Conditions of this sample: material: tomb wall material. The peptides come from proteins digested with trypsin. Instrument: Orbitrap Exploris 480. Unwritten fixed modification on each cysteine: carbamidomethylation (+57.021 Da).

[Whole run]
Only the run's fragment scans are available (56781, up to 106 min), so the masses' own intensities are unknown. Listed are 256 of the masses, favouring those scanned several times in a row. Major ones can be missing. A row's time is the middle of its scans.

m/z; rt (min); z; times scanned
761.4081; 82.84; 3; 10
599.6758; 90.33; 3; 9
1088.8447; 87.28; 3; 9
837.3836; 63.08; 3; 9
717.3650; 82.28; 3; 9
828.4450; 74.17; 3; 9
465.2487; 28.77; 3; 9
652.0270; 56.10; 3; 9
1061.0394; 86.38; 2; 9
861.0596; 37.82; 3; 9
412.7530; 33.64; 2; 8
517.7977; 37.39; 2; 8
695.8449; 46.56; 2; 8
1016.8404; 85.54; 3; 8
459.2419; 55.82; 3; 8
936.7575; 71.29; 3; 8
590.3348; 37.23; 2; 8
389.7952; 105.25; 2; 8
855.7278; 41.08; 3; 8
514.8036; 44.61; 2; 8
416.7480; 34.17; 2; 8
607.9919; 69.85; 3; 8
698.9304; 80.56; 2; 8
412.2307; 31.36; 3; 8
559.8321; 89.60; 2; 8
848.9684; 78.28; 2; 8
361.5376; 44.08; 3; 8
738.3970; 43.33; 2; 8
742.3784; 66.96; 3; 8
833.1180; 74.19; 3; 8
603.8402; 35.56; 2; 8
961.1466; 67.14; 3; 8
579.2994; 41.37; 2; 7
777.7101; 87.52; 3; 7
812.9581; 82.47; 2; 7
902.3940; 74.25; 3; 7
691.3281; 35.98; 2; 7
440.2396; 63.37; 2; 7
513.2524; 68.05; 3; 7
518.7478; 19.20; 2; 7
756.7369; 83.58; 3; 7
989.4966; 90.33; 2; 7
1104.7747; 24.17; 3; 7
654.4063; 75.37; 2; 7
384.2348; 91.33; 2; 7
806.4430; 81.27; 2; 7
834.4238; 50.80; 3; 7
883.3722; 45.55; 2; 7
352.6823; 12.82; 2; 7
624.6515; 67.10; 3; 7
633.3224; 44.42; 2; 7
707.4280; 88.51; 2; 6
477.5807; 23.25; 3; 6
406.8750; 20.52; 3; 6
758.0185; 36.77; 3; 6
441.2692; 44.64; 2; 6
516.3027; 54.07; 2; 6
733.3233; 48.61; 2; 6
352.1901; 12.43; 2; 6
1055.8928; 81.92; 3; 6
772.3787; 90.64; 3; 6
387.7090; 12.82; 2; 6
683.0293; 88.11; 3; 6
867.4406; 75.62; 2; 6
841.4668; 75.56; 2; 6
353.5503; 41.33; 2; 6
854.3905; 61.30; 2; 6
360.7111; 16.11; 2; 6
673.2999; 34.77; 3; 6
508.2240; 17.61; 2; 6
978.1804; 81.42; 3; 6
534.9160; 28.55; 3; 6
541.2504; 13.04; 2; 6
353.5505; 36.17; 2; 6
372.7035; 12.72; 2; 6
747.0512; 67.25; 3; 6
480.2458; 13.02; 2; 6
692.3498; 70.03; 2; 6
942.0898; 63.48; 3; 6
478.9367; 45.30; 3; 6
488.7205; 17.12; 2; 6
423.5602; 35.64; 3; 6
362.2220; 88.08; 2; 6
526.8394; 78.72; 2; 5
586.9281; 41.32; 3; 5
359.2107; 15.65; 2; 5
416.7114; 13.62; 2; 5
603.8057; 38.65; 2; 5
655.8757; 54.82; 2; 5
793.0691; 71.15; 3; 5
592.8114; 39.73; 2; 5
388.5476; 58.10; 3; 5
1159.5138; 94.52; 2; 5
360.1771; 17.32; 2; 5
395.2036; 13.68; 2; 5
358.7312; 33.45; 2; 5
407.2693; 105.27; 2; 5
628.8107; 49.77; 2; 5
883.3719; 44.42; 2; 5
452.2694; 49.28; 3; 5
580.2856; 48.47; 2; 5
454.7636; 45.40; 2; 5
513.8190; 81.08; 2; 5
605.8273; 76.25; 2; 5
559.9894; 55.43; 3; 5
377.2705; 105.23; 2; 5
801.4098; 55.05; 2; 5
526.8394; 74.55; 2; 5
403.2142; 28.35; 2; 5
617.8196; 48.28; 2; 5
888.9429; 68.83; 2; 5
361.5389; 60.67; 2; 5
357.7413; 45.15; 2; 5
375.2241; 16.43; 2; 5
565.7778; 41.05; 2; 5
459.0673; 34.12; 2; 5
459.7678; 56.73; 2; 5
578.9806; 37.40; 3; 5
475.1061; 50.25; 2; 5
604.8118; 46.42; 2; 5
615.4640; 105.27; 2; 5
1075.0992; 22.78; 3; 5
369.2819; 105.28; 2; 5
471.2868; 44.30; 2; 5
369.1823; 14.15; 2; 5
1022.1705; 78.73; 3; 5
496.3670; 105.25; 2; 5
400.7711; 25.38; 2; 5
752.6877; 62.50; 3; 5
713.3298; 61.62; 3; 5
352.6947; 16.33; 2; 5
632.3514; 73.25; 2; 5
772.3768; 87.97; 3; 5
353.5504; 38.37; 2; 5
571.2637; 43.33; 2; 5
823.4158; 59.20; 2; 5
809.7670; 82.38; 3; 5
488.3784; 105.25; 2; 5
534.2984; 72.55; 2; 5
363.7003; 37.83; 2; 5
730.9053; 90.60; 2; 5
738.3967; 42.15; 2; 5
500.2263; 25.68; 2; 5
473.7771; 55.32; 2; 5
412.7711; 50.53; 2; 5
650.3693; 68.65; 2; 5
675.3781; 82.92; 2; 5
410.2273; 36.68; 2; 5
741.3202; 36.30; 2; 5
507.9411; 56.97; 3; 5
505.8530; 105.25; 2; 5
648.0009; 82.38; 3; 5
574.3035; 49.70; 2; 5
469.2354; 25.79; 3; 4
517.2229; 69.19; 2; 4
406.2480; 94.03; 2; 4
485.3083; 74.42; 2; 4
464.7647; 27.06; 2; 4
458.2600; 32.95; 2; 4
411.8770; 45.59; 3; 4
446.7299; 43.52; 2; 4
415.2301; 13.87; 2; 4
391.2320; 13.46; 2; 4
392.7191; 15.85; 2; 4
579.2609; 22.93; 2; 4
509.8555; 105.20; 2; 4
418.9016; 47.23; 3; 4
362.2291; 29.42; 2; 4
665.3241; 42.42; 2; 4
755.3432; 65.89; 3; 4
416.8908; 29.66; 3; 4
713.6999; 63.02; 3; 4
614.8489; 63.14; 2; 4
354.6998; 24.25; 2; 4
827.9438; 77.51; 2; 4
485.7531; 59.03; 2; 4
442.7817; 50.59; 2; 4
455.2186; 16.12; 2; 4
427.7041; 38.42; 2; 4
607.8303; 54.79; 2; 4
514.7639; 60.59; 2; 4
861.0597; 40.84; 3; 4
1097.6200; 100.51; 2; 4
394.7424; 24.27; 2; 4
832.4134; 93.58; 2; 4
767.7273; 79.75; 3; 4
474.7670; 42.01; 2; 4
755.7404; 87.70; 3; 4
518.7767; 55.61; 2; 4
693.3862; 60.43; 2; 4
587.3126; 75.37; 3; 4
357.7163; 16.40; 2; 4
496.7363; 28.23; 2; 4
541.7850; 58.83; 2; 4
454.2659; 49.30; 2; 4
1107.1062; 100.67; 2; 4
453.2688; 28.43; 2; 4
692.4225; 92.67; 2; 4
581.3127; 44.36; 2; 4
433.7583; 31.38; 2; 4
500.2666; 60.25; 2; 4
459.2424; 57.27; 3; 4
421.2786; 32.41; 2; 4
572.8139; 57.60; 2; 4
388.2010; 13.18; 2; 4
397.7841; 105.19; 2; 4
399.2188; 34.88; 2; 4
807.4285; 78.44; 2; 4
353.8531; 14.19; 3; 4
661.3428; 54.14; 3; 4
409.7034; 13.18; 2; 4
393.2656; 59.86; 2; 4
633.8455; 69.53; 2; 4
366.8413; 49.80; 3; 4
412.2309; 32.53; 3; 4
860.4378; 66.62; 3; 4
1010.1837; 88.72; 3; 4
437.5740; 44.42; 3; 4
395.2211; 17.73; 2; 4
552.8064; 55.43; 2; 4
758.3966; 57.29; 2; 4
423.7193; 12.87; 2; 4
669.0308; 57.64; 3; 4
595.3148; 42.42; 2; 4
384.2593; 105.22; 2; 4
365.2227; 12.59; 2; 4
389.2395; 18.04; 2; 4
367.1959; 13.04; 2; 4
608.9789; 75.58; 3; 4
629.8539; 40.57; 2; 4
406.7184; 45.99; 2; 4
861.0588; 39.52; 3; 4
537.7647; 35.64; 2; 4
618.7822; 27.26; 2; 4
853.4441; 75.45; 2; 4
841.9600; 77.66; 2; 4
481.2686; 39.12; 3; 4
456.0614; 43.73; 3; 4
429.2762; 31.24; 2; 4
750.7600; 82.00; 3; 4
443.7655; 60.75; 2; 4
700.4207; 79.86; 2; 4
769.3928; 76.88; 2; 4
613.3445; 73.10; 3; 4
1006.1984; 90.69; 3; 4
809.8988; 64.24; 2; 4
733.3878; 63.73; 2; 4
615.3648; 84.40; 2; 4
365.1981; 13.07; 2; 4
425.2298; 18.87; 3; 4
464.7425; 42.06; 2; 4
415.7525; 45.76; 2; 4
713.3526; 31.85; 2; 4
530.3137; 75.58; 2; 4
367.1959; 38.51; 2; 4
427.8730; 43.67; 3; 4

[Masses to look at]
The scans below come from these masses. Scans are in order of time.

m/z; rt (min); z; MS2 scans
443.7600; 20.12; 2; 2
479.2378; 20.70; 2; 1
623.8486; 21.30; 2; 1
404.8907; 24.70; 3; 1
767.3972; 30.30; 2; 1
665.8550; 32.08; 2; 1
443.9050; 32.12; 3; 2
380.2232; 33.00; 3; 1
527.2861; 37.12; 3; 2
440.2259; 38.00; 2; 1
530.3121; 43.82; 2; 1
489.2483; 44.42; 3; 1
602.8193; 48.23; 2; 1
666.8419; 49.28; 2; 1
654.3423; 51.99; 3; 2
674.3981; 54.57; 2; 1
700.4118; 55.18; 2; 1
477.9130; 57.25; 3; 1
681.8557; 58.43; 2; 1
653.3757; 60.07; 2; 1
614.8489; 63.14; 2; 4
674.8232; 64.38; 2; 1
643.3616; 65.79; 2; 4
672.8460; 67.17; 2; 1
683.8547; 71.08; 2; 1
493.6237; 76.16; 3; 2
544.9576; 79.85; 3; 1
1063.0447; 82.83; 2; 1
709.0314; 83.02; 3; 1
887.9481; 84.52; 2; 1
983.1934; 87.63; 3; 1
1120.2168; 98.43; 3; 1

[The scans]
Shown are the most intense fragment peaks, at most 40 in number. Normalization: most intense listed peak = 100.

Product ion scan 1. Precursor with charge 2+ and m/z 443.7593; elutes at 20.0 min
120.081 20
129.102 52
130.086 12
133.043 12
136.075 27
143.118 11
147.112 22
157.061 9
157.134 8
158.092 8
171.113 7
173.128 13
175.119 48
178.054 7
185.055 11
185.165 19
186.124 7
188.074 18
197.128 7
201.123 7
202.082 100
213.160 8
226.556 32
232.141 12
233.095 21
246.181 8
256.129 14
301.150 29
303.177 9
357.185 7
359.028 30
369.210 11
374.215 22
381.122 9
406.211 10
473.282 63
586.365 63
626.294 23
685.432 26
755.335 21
Labelled peaks: 175.119 [y1 +R], 303.177 [y3 +GA], 374.215 [y4 +A], 473.282 [y5 +V], 586.365 [y6 +I], 685.432 [y7 +V], 202.082 [b2 +SN], 301.150 [b3 +V], 158.092 [y1-NH3], 357.185 [y4-NH3], 185.055 [b2-NH3], 143.118 [VA-CO internal], 171.113 [VA internal], 185.165 [VI-CO internal], 213.160 [VI internal]
Peptide: SNVIVAGAR
Certainty: firm

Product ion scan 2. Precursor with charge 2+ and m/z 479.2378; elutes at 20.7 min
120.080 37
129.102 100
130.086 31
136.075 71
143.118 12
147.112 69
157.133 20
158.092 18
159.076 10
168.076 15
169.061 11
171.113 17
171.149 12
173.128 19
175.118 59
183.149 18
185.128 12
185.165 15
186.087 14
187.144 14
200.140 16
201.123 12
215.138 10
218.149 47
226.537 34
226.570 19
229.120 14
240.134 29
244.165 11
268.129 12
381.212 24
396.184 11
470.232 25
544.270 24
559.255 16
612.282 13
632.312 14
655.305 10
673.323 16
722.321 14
Labelled peaks: 147.112 [y1 +K], 218.149 [y2 +A], 381.212 [y3 +Y], 544.270 [y4 +Y], 673.323 [y5 +E], 186.087 [b2 +QG], 129.102 [y1-H2O], 130.086 [y1-NH3], 200.140 [y2-H2O], 201.123 [y2-NH3], 655.305 [y5-H2O], 168.076 [b2-H2O], 169.061 [b2-NH3], 268.129 [b3-NH3], 396.184 [b4-H2O], 559.255 [b5-H2O], 722.321 [b6-H2O], 158.092 [a2], 470.232 [prec-H2O 2+], 136.075 [Imm-Y]
Peptide: QGVEYYAK
Certainty: firm

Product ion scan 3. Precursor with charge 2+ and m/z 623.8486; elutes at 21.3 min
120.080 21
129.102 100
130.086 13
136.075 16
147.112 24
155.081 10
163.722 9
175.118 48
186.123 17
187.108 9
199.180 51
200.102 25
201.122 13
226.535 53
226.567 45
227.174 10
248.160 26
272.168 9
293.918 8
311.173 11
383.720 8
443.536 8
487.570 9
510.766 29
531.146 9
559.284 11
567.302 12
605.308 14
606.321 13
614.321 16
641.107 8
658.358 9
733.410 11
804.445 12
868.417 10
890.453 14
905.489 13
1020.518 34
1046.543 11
Labelled peaks: 147.112 [y1 +K], 248.160 [y2 +T], 605.308 [y5 +EID], 733.410 [y6 +K], 804.445 [y7 +A], 905.489 [y8 +T], 1020.518 [y9 +D], 510.766 [y9 2+], 567.302 [y10 2+ +L], 227.174 [b2 +LL], 129.102 [y1-H2O], 130.086 [y1-NH3], 199.180 [a2]
Peptide: LLDTAKEIDTK
Certainty: firm

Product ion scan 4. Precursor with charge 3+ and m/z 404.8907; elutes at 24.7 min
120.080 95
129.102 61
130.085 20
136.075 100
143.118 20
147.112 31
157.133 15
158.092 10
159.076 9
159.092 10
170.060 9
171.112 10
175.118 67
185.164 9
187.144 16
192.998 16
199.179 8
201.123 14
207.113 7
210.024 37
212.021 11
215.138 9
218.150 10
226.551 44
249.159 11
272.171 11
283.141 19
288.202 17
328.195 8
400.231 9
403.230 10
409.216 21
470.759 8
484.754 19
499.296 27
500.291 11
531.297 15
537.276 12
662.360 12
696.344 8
Labelled peaks: -
Peptide: unknown

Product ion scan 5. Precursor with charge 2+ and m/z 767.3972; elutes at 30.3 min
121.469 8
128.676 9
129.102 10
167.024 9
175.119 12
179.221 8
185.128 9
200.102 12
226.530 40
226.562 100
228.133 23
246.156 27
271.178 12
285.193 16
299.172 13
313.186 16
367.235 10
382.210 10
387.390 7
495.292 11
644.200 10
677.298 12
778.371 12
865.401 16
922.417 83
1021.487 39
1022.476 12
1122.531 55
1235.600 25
Labelled peaks: 175.119 [y1 +R], 246.156 [y2 +A], 778.371 [y7], 865.401 [y8 +S], 922.417 [y9 +G], 1021.487 [y10 +V], 1122.531 [y11 +T], 1235.600 [y12 +L], 228.133 [b3 +VAG], 299.172 [b4 +A], 495.292 [b6-H2O], 271.178 [a4], 185.128 [AL internal], 200.102 [AGA internal], 313.186 [AGAL internal]
Peptide: VAGALTVGSTTNTDAR
Certainty: firm

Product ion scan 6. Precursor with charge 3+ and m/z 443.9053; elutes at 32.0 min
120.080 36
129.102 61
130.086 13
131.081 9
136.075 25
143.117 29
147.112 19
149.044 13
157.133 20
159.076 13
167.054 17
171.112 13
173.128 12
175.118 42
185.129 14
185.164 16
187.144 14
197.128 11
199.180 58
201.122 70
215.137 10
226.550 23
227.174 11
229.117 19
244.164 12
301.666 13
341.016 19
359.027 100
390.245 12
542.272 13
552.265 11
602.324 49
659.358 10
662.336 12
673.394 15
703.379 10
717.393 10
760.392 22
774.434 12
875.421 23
Labelled peaks: 175.118 [y1 +R], 390.245 [y3 +KS], 602.324 [y5 +PD], 301.666 [y5 2+], 703.379 [y6 +T], 760.392 [y7 +G], 875.421 [y8 +D], 552.265 [y10 2+ +DL], 227.174 [b2 +LL], 199.180 [a2]
Peptide: LLDLDGTPDKSR
Certainty: good
Competing matches: LIDLDGTPDKSR, speculative
I/L variants: identical fragment masses.

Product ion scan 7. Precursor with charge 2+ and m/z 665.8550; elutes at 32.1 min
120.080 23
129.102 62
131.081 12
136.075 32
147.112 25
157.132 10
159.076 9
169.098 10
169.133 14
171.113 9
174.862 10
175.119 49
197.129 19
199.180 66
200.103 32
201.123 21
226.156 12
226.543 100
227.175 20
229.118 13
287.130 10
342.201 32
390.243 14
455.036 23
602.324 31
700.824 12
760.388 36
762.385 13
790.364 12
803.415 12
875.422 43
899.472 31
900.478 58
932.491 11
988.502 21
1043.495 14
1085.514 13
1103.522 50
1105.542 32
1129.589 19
Labelled peaks: 175.119 [y1 +R], 390.243 [y3 +KS], 602.324 [y5 +PD], 760.388 [y7 +GT], 875.422 [y8 +D], 988.502 [y9 +L], 1103.522 [y10 +D], 227.175 [b2 +LL], 342.201 [b3 +D], 1085.514 [y10-H2O], 199.180 [a2]
Peptide: LLDLDGTPDKSR picked at isotope +1
Certainty: fair
Competing matches: LIDLDGTPDKSR picked at isotope +1, speculative
I/L variants: identical fragment masses.

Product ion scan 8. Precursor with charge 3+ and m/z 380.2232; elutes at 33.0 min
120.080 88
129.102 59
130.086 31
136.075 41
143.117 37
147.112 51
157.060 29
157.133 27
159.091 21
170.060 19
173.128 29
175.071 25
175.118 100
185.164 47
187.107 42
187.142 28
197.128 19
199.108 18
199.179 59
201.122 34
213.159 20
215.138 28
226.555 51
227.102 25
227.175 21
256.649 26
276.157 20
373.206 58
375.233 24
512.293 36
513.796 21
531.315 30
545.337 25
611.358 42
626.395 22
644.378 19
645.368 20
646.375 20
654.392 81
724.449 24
Labelled peaks: 175.118 [y1 +R], 375.233 [y3 +TV], 512.293 [y4 +H], 256.649 [y4 2+], 611.358 [y5 +V], 724.449 [y6 +I], 175.071 [a2]
Peptide: SDVLIVHTVR
Certainty: firm

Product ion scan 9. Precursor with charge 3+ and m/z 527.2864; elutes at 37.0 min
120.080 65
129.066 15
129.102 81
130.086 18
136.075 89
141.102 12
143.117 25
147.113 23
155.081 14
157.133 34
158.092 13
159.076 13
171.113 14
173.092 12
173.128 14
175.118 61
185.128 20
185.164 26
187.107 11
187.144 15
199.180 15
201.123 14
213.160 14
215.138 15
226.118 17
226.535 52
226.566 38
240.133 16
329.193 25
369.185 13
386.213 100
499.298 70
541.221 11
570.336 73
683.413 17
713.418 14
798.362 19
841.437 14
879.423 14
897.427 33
Labelled peaks: 175.118 [y1 +R], 329.193 [y3 +PG], 386.213 [y4 +G], 499.298 [y5 +I], 570.336 [y6 +A], 683.413 [y7 +L], 798.362 [b7], 897.427 [b8 +V], 158.092 [y1-NH3], 369.185 [y4-NH3], 240.133 [b2-H2O], 879.423 [b8-H2O], 541.221 [PQEGE internal]
Peptide: EKPQEGEVLAIGPGR
Certainty: tentative
Competing matches: EKPQEGEVLALGPGR, tentative
I/L variants: identical fragment masses.

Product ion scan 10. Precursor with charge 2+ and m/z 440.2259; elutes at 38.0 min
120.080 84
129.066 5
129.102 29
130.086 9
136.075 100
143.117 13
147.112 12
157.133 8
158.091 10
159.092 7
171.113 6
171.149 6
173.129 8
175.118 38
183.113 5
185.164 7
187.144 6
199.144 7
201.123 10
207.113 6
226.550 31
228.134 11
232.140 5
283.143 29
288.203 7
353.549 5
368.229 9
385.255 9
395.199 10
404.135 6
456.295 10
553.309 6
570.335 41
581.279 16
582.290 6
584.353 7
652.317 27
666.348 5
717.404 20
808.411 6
Labelled peaks: 175.118 [y1 +R], 232.140 [y2 +G], 395.199 [y3 +Y], 581.279 [y4 +W], 652.317 [y5 +A], 808.411 [y7 +GV], 129.066 [b2 +AG], 228.134 [b3 +V], 158.091 [y1-NH3], 136.075 [Imm-Y], 159.092 [Imm-W]
Peptide: AGVAWYGR
Certainty: firm

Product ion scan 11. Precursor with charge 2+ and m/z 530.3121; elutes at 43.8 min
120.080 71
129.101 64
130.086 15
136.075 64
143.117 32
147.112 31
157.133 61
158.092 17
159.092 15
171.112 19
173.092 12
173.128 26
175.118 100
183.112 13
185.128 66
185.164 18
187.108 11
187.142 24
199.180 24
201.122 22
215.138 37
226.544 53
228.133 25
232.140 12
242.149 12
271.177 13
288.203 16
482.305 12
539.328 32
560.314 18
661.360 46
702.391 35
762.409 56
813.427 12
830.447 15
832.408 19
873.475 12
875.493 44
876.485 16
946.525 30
Labelled peaks: 175.118 [y1 +R], 232.140 [y2 +G], 560.314 [y5 +LNT], 661.360 [y6 +T], 762.409 [y7 +T], 875.493 [y8 +L], 946.525 [y9 +A], 185.128 [b2 +IA], 158.092 [y1-NH3], 157.133 [a2]
Peptide: IALTTLNTGR
Certainty: firm

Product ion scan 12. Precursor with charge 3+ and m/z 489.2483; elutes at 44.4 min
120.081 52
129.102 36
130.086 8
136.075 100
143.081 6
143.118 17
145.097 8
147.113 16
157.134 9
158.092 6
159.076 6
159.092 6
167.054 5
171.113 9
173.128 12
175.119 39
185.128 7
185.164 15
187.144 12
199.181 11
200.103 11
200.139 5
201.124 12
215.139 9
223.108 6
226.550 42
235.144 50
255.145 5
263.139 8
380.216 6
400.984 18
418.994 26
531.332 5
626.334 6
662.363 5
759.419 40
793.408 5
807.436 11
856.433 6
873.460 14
Labelled peaks: 175.119 [y1 +R], 662.363 [y5], 759.419 [y6 +P], 380.216 [y6 2+], 873.460 [y7 +N], 263.139 [b2 +YV], 158.092 [y1-NH3], 200.139 [y3-NH3 2+], 856.433 [y7-NH3], 235.144 [a2], 143.081 [AA internal], 143.118 [VA-CO internal], 171.113 [VA internal], 200.103 [AAG internal], 136.075 [Imm-Y]
Peptide: YVAAGMNPMDLKR
Certainty: firm

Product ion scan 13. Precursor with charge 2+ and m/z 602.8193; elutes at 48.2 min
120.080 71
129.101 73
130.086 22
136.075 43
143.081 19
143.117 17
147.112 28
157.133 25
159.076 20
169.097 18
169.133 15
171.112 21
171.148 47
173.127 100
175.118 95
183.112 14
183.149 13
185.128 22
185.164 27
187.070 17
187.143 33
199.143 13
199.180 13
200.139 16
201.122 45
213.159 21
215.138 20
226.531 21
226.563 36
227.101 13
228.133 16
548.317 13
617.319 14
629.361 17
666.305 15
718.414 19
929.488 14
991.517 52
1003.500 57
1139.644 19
Labelled peaks: 175.118 [y1 +R], 617.319 [y5], 1003.500 [y9], 201.122 [b2 +TV], 183.112 [b2-H2O], 173.127 [a2]
Peptide: TVGETVEELAR picked at isotope +1
Certainty: speculative

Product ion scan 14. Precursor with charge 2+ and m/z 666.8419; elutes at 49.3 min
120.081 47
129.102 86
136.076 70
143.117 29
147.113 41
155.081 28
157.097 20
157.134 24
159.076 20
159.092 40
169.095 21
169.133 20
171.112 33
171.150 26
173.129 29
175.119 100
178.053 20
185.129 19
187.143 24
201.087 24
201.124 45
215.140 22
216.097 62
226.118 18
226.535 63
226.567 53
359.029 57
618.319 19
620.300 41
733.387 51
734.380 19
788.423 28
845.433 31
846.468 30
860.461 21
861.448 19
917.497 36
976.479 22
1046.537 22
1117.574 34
Labelled peaks: 175.119 [y1 +R], 620.300 [y6], 733.387 [y7 +L], 846.468 [y8 +L], 917.497 [y9 +A], 1046.537 [y10 +E], 1117.574 [y11 +A], 216.097 [b2 +SQ]
Peptide: SQAEALLSDATAR
Certainty: firm

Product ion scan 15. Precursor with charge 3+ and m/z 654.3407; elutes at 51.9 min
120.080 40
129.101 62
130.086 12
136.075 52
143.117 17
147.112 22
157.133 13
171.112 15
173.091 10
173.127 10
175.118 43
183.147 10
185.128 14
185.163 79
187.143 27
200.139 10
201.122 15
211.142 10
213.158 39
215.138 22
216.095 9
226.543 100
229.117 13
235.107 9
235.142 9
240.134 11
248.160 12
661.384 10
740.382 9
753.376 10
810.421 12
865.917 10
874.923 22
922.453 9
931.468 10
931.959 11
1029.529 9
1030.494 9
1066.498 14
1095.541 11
Labelled peaks: 147.112 [y1 +K], 248.160 [y2 +T], 661.384 [y6], 874.923 [y16 2+], 931.468 [y17 2+ +L], 213.158 [b2 +VL], 129.101 [y1-H2O], 130.086 [y1-NH3], 865.917 [y16-H2O 2+], 922.453 [y17-H2O 2+], 185.163 [a2]
Peptide: VLEDTEADKDAIQTAITK
Certainty: good

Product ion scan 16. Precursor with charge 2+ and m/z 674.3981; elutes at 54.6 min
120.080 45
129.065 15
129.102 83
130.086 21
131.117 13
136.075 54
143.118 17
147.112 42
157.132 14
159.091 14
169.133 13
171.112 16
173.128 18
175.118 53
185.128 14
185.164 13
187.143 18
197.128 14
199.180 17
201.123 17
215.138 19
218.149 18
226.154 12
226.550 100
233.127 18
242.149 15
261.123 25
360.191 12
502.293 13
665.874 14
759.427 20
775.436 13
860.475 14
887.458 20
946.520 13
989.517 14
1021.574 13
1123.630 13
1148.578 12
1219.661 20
Labelled peaks: 147.112 [y1 +K], 218.149 [y2 +A], 226.154 [b2 +KP], 946.520 [b8], 129.102 [y1-H2O], 130.086 [y1-NH3], 201.123 [y2-NH3], 502.293 [y9-H2O 2+], 136.075 [Imm-Y]
Peptide: KPTYELLTLAAK
Certainty: good

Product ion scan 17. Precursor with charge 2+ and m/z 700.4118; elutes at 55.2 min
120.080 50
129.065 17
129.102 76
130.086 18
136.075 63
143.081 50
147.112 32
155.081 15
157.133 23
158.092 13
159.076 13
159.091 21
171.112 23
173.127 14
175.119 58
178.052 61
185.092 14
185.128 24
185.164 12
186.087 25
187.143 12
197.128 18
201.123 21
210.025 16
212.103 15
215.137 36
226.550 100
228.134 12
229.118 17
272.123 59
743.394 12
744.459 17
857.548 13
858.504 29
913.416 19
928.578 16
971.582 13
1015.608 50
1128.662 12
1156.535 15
Labelled peaks: 147.112 [y1 +K], 744.459 [y6], 857.548 [y7 +I], 928.578 [y8 +A], 1015.608 [y9 +S], 143.081 [b2 +AA], 272.123 [b3 +E], 129.102 [y1-H2O], 130.086 [y1-NH3]
Peptide: AAEISAILKDQIK
Certainty: firm

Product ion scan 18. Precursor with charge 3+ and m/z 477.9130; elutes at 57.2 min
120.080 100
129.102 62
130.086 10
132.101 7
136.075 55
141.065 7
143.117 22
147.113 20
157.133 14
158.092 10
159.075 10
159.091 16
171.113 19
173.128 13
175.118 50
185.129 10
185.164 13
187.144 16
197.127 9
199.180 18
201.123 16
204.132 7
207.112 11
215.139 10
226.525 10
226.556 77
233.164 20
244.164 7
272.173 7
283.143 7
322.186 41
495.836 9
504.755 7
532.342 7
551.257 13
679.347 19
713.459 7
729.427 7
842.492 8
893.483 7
Labelled peaks: 175.118 [y1 +R], 322.186 [y2 +F], 551.257 [y5 +GGD], 679.347 [y6 +K], 893.483 [y8 +TL], 504.755 [y9 2+ +D], 158.092 [y1-NH3], 233.164 [a2], 187.144 [TL-CO internal], 197.127 [TL-H2O internal], 215.139 [TL internal], 120.080 [Imm-F], 136.075 [Imm-Y]
Peptide: LFYDTLKGGDFR
Certainty: firm

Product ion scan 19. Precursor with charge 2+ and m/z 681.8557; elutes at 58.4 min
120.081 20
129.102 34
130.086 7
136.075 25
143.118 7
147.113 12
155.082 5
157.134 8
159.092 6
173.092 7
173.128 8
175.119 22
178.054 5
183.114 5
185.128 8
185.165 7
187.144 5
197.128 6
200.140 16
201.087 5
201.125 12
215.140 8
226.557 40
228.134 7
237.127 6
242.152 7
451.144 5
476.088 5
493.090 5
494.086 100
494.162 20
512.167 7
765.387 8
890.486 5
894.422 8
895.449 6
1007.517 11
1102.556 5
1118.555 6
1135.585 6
Labelled peaks: 175.119 [y1 +R], 765.387 [y7], 894.422 [y8 +E], 1007.517 [y9 +L], 1135.585 [y10 +Q], 228.134 [b2 +NI], 1118.555 [y10-NH3], 200.140 [a2], 136.075 [Imm-Y]
Peptide: NIQLEYGAEIGR
Certainty: fair
Competing matches: NLQLEYGAEIGR, speculative
I/L variants: identical fragment masses.

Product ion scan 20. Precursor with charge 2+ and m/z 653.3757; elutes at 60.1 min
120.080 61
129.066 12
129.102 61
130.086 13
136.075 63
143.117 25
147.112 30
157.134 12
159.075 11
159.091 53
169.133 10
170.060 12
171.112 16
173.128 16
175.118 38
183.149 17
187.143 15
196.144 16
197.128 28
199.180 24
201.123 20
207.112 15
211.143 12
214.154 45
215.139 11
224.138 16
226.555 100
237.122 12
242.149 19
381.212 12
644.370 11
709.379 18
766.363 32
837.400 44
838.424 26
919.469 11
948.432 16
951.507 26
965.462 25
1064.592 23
Labelled peaks: 147.112 [y1 +K], 381.212 [y3 +YA], 709.379 [y6 +TVQ], 838.424 [y7 +E], 951.507 [y8 +L], 1064.592 [y9 +L], 242.149 [b2 +QI], 129.102 [y1-H2O], 130.086 [y1-NH3], 201.123 [y2-NH3], 224.138 [b2-H2O], 214.154 [a2], 644.370 [prec-H2O 2+], 136.075 [Imm-Y]
Peptide: QILLETVQYAK
Certainty: firm

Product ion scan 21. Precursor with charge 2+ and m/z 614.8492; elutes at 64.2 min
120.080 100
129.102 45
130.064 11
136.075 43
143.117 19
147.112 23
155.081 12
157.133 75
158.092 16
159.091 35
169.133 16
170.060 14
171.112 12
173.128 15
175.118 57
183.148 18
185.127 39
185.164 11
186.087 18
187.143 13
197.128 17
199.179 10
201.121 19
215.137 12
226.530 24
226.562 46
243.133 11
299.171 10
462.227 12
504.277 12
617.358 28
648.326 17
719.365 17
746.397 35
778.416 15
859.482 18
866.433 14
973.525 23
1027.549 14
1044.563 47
Labelled peaks: 175.118 [y1 +R], 504.277 [y4 +ESL], 617.358 [y5 +I], 746.397 [y6 +E], 859.482 [y7 +L], 973.525 [y8 +N], 1044.563 [y9 +A], 185.127 [b2 +AI], 158.092 [y1-NH3], 157.133 [a2], 299.171 [IAN internal]
Peptide: AIANLEIESLR
Certainty: firm

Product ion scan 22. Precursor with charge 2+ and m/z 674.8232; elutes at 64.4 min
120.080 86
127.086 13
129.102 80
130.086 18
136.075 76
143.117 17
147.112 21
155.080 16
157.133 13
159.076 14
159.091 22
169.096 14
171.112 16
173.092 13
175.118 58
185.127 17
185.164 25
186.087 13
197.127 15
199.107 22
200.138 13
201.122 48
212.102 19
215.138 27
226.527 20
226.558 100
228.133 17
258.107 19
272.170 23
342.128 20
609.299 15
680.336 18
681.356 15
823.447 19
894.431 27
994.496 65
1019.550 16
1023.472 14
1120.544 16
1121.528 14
Labelled peaks: 175.118 [y1 +R], 609.299 [y5], 680.336 [y6 +A], 894.431 [y8 +DV], 1023.472 [y9 +E], 201.122 [a2], 342.128 [PED internal], 120.080 [Imm-F]
Peptide: DIPEDVAFAESR
Certainty: firm

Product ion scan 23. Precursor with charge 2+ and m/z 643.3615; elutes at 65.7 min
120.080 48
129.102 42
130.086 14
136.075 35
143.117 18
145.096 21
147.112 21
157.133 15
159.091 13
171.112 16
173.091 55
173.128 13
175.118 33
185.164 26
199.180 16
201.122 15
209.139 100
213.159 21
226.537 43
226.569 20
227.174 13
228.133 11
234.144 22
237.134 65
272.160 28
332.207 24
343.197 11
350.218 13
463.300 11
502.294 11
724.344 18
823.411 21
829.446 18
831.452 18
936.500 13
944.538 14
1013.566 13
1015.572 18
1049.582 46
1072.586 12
Labelled peaks: 147.112 [y1 +K], 234.144 [y2 +S], 724.344 [y6], 823.411 [y7 +V], 936.500 [y8 +I], 1049.582 [y9 +L], 237.134 [b2 +HV], 350.218 [b3 +L], 463.300 [b4 +I], 129.102 [y1-H2O], 130.086 [y1-NH3], 332.207 [b3-H2O], 209.139 [a2], 173.128 [LS-CO internal], 185.164 [VL-CO internal], 199.180 [LI-CO internal], 201.122 [LS internal], 213.159 [VL internal], 227.174 [LI internal], 120.080 [Imm-F]
Peptide: HVLIVFDDLSK
Certainty: firm

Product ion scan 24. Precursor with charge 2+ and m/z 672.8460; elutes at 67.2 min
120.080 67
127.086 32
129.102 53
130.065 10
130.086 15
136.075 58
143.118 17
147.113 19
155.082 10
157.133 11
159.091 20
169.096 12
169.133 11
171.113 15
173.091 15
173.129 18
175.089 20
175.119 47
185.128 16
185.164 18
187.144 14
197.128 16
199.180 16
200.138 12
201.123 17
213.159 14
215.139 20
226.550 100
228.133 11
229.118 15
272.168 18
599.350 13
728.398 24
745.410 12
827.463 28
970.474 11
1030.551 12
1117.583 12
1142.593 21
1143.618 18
Labelled peaks: 175.119 [y1 +R], 272.168 [y2 +P], 599.350 [y5 +VEV], 728.398 [y6 +E], 827.463 [y7 +V], 155.082 [b2-CH4SO]
Peptide: AM(+15.99)ADLVEVEVPR
Certainty: fair

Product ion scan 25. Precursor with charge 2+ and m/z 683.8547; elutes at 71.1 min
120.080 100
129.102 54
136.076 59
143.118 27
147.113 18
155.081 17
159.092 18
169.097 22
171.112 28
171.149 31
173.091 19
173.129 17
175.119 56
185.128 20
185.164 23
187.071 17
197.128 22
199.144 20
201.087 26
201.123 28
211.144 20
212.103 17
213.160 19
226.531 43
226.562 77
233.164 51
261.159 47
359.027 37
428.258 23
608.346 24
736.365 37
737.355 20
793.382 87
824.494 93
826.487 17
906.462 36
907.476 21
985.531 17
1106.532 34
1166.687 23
Labelled peaks: 175.119 [y1 +R], 736.365 [y6], 793.382 [y7 +G], 906.462 [y8 +I], 1106.532 [y10 +AE], 261.159 [b2 +LF], 233.164 [a2], 120.080 [Imm-F]
Peptide: LFAEIGPSFETR
Certainty: good

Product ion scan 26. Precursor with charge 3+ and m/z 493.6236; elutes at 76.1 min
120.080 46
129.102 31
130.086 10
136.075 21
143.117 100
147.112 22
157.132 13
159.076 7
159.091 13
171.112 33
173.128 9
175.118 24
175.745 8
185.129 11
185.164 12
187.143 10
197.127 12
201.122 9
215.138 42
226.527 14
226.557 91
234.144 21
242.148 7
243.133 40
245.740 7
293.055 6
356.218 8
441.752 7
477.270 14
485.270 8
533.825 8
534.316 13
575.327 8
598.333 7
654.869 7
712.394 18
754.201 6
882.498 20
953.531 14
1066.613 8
Labelled peaks: 175.118 [y1 +R], 953.531 [y8], 477.270 [y8 2+], 598.333 [y11 2+ +GKG], 654.869 [y12 2+ +I], 171.112 [b2 +VA], 882.498 [b10], 441.752 [b10 2+], 143.117 [a2], 242.148 [AIG internal], 120.080 [Imm-F]
Peptide: VAIGKGAIDGFFKR
Certainty: good

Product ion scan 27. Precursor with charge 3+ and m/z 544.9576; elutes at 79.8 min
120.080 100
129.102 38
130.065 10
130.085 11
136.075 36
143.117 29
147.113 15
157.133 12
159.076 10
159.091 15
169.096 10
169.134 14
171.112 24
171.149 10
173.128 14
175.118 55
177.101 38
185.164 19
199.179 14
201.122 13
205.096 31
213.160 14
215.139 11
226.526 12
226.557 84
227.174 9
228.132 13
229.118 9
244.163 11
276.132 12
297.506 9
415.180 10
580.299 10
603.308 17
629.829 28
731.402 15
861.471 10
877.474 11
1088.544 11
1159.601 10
Labelled peaks: 175.118 [y1 +R], 603.308 [y5], 731.402 [y6 +K], 1088.544 [y9 +DEI], 580.299 [y10 2+ +A], 205.096 [b2 +GF], 276.132 [b3 +A], 629.829 [b12 2+], 177.101 [a2], 415.180 [VADE internal], 120.080 [Imm-F]
Peptide: GFAVVADEIKDLAER
Certainty: firm

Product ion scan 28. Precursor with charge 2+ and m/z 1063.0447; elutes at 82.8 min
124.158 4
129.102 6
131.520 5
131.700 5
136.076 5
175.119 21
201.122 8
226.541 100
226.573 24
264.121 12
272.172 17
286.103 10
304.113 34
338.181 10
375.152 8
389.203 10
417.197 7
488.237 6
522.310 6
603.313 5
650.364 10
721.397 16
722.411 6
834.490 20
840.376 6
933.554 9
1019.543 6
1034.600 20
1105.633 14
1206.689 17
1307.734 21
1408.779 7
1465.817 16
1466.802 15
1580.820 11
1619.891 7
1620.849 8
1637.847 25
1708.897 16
Labelled peaks: 175.119 [y1 +R], 338.181 [y2 +Y], 522.310 [y4 +AI], 650.364 [y5 +Q], 721.397 [y6 +A], 834.490 [y7 +L], 933.554 [y8 +V], 1034.600 [y9 +T], 1105.633 [y10 +A], 1206.689 [y11 +T], 1307.734 [y12 +T], 1408.779 [y13 +T], 1465.817 [y14 +G], 1580.820 [y15 +D], 1637.847 [y16 +G], 1708.897 [y17 +A], 304.113 [b3 +TSD], 417.197 [b4 +I], 488.237 [b5 +A], 1620.849 [y16-NH3], 286.103 [b3-H2O], 389.203 [a4], 201.122 [TV internal], 375.152 [DGTT internal], 136.076 [Imm-Y]
Peptide: TSDIAGDGTTTATVLAQAIYR
Certainty: firm

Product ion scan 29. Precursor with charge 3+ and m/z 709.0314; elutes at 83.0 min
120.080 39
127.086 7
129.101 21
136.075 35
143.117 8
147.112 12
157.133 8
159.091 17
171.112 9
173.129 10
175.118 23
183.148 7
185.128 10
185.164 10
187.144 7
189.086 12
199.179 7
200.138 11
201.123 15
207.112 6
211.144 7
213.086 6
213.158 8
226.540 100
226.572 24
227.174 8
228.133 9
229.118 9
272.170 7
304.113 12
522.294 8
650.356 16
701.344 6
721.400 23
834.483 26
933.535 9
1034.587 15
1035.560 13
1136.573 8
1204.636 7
Same neutral mass as scan 28, in a different charge state and at about the same time. Shared peaks include that scan's b3, y1, y5, y6, y7, y8 and y9.
Labelled peaks: 175.118 [y1 +R], 522.294 [y4 +AIY], 650.356 [y5 +Q], 721.400 [y6 +A], 834.483 [y7 +L], 933.535 [y8 +V], 1034.587 [y9 +T], 189.086 [b2 +TS], 304.113 [b3 +D], 136.075 [Imm-Y]
Peptide: TSDIAGDGTTTATVLAQAIYR
Certainty: good

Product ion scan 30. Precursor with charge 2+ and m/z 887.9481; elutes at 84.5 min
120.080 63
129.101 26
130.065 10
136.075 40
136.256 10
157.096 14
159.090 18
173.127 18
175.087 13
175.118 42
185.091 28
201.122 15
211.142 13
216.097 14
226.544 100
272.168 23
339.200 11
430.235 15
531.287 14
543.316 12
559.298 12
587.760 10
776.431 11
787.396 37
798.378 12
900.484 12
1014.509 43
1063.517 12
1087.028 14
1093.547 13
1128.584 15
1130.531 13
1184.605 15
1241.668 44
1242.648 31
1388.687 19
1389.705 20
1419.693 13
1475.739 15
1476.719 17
Labelled peaks: 175.118 [y1 +R], 272.168 [y2 +P], 430.235 [y4 +SA], 543.316 [y5 +I], 787.396 [y7 +ED], 900.484 [y8 +L], 1014.509 [y9 +N], 1184.605 [y11 +GI], 1241.668 [y12 +G], 1388.687 [y13 +F], 1475.739 [y14 +S], 175.087 [a2], 120.080 [Imm-F]
Peptide: MAPSFGGINLEDISAPR
Certainty: firm

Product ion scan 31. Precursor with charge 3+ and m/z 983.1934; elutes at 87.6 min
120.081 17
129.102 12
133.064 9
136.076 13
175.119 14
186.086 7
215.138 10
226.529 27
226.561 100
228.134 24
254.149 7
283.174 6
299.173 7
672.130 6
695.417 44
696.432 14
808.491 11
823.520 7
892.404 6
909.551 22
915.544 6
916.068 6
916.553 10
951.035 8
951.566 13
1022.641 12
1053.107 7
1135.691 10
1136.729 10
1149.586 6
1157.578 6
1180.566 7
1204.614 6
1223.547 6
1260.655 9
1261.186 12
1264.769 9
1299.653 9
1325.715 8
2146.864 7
Labelled peaks: 175.119 [y1 +R], 695.417 [y7], 808.491 [y8 +L], 909.551 [y9 +T], 1022.641 [y10 +L], 1264.769 [y12 +EL], 915.544 [y18 2+], 1053.107 [y21 2+ +GFA], 1260.655 [y25 2+], 228.134 [b2 +LN], 299.173 [b3 +A], 254.149 [PVG internal], 283.174 [PGK internal], 120.081 [Imm-F]
Peptide: LNAEDADNGFAPSPGKVELLTLPVGPGIR
Certainty: good

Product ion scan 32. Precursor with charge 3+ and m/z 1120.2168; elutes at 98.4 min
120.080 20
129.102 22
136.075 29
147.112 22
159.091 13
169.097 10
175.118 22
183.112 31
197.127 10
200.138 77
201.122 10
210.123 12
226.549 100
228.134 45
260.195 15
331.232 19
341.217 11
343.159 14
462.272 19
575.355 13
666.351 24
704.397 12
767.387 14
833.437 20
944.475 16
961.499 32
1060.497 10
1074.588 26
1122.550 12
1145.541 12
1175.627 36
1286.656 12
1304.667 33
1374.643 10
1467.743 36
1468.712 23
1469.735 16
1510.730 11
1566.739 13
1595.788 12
Labelled peaks: 147.112 [y1 +K], 260.195 [y2 +L], 331.232 [y3 +A], 462.272 [y4 +M], 575.355 [y5 +L], 704.397 [y6 +E], 833.437 [y7 +E], 961.499 [y8 +Q], 1074.588 [y9 +L], 1175.627 [y10 +T], 1304.667 [y11 +E], 1467.743 [y12 +Y], 1595.788 [y13 +Q], 228.134 [b2 +QV], 341.217 [b3 +L], 1374.643 [b12], 129.102 [y1-H2O], 944.475 [y8-NH3], 1286.656 [y11-H2O], 210.123 [b2-H2O], 767.387 [b7-NH3], 200.138 [a2], 343.159 [LDN internal], 136.075 [Imm-Y]
Peptide: QVLDNLTMEKSDLEM(+15.99)QYETLQEELMALK
Certainty: fair
Competing matches: QVLDNLTM(+15.99)EKSDLEMQYETLQEELMALK, speculative
Same sequence; the site is what is uncertain.

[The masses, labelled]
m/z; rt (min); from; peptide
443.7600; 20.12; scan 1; SNVIVAGAR
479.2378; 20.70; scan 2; QGVEYYAK
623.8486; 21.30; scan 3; LLDTAKEIDTK
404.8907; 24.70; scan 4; unknown
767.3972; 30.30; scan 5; VAGALTVGSTTNTDAR
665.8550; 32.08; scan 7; LLDLDGTPDKSR picked at isotope +1 (I or L uncertain)
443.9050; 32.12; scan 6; LLDLDGTPDKSR
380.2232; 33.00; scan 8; SDVLIVHTVR
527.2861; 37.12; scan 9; EKPQEGEVLAIGPGR (I or L uncertain)
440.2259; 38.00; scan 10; AGVAWYGR
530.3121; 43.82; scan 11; IALTTLNTGR
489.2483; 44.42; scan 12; YVAAGMNPMDLKR
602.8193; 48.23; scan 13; TVGETVEELAR picked at isotope +1 (only a guess)
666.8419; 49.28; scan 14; SQAEALLSDATAR
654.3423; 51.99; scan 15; VLEDTEADKDAIQTAITK
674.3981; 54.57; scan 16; KPTYELLTLAAK
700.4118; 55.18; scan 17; AAEISAILKDQIK
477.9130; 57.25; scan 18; LFYDTLKGGDFR
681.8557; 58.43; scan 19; NIQLEYGAEIGR (I or L uncertain)
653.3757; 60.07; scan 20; QILLETVQYAK
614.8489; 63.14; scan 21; AIANLEIESLR
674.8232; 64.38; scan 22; DIPEDVAFAESR
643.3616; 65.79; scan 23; HVLIVFDDLSK
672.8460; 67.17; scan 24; AM(+15.99)ADLVEVEVPR (uncertain)
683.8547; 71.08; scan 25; LFAEIGPSFETR
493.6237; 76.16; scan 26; VAIGKGAIDGFFKR
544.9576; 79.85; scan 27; GFAVVADEIKDLAER
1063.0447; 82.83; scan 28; TSDIAGDGTTTATVLAQAIYR
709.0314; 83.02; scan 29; TSDIAGDGTTTATVLAQAIYR
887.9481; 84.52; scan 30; MAPSFGGINLEDISAPR
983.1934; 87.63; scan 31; LNAEDADNGFAPSPGKVELLTLPVGPGIR
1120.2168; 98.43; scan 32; QVLDNLTMEKSDLEM(+15.99)QYETLQEELMALK (site uncertain)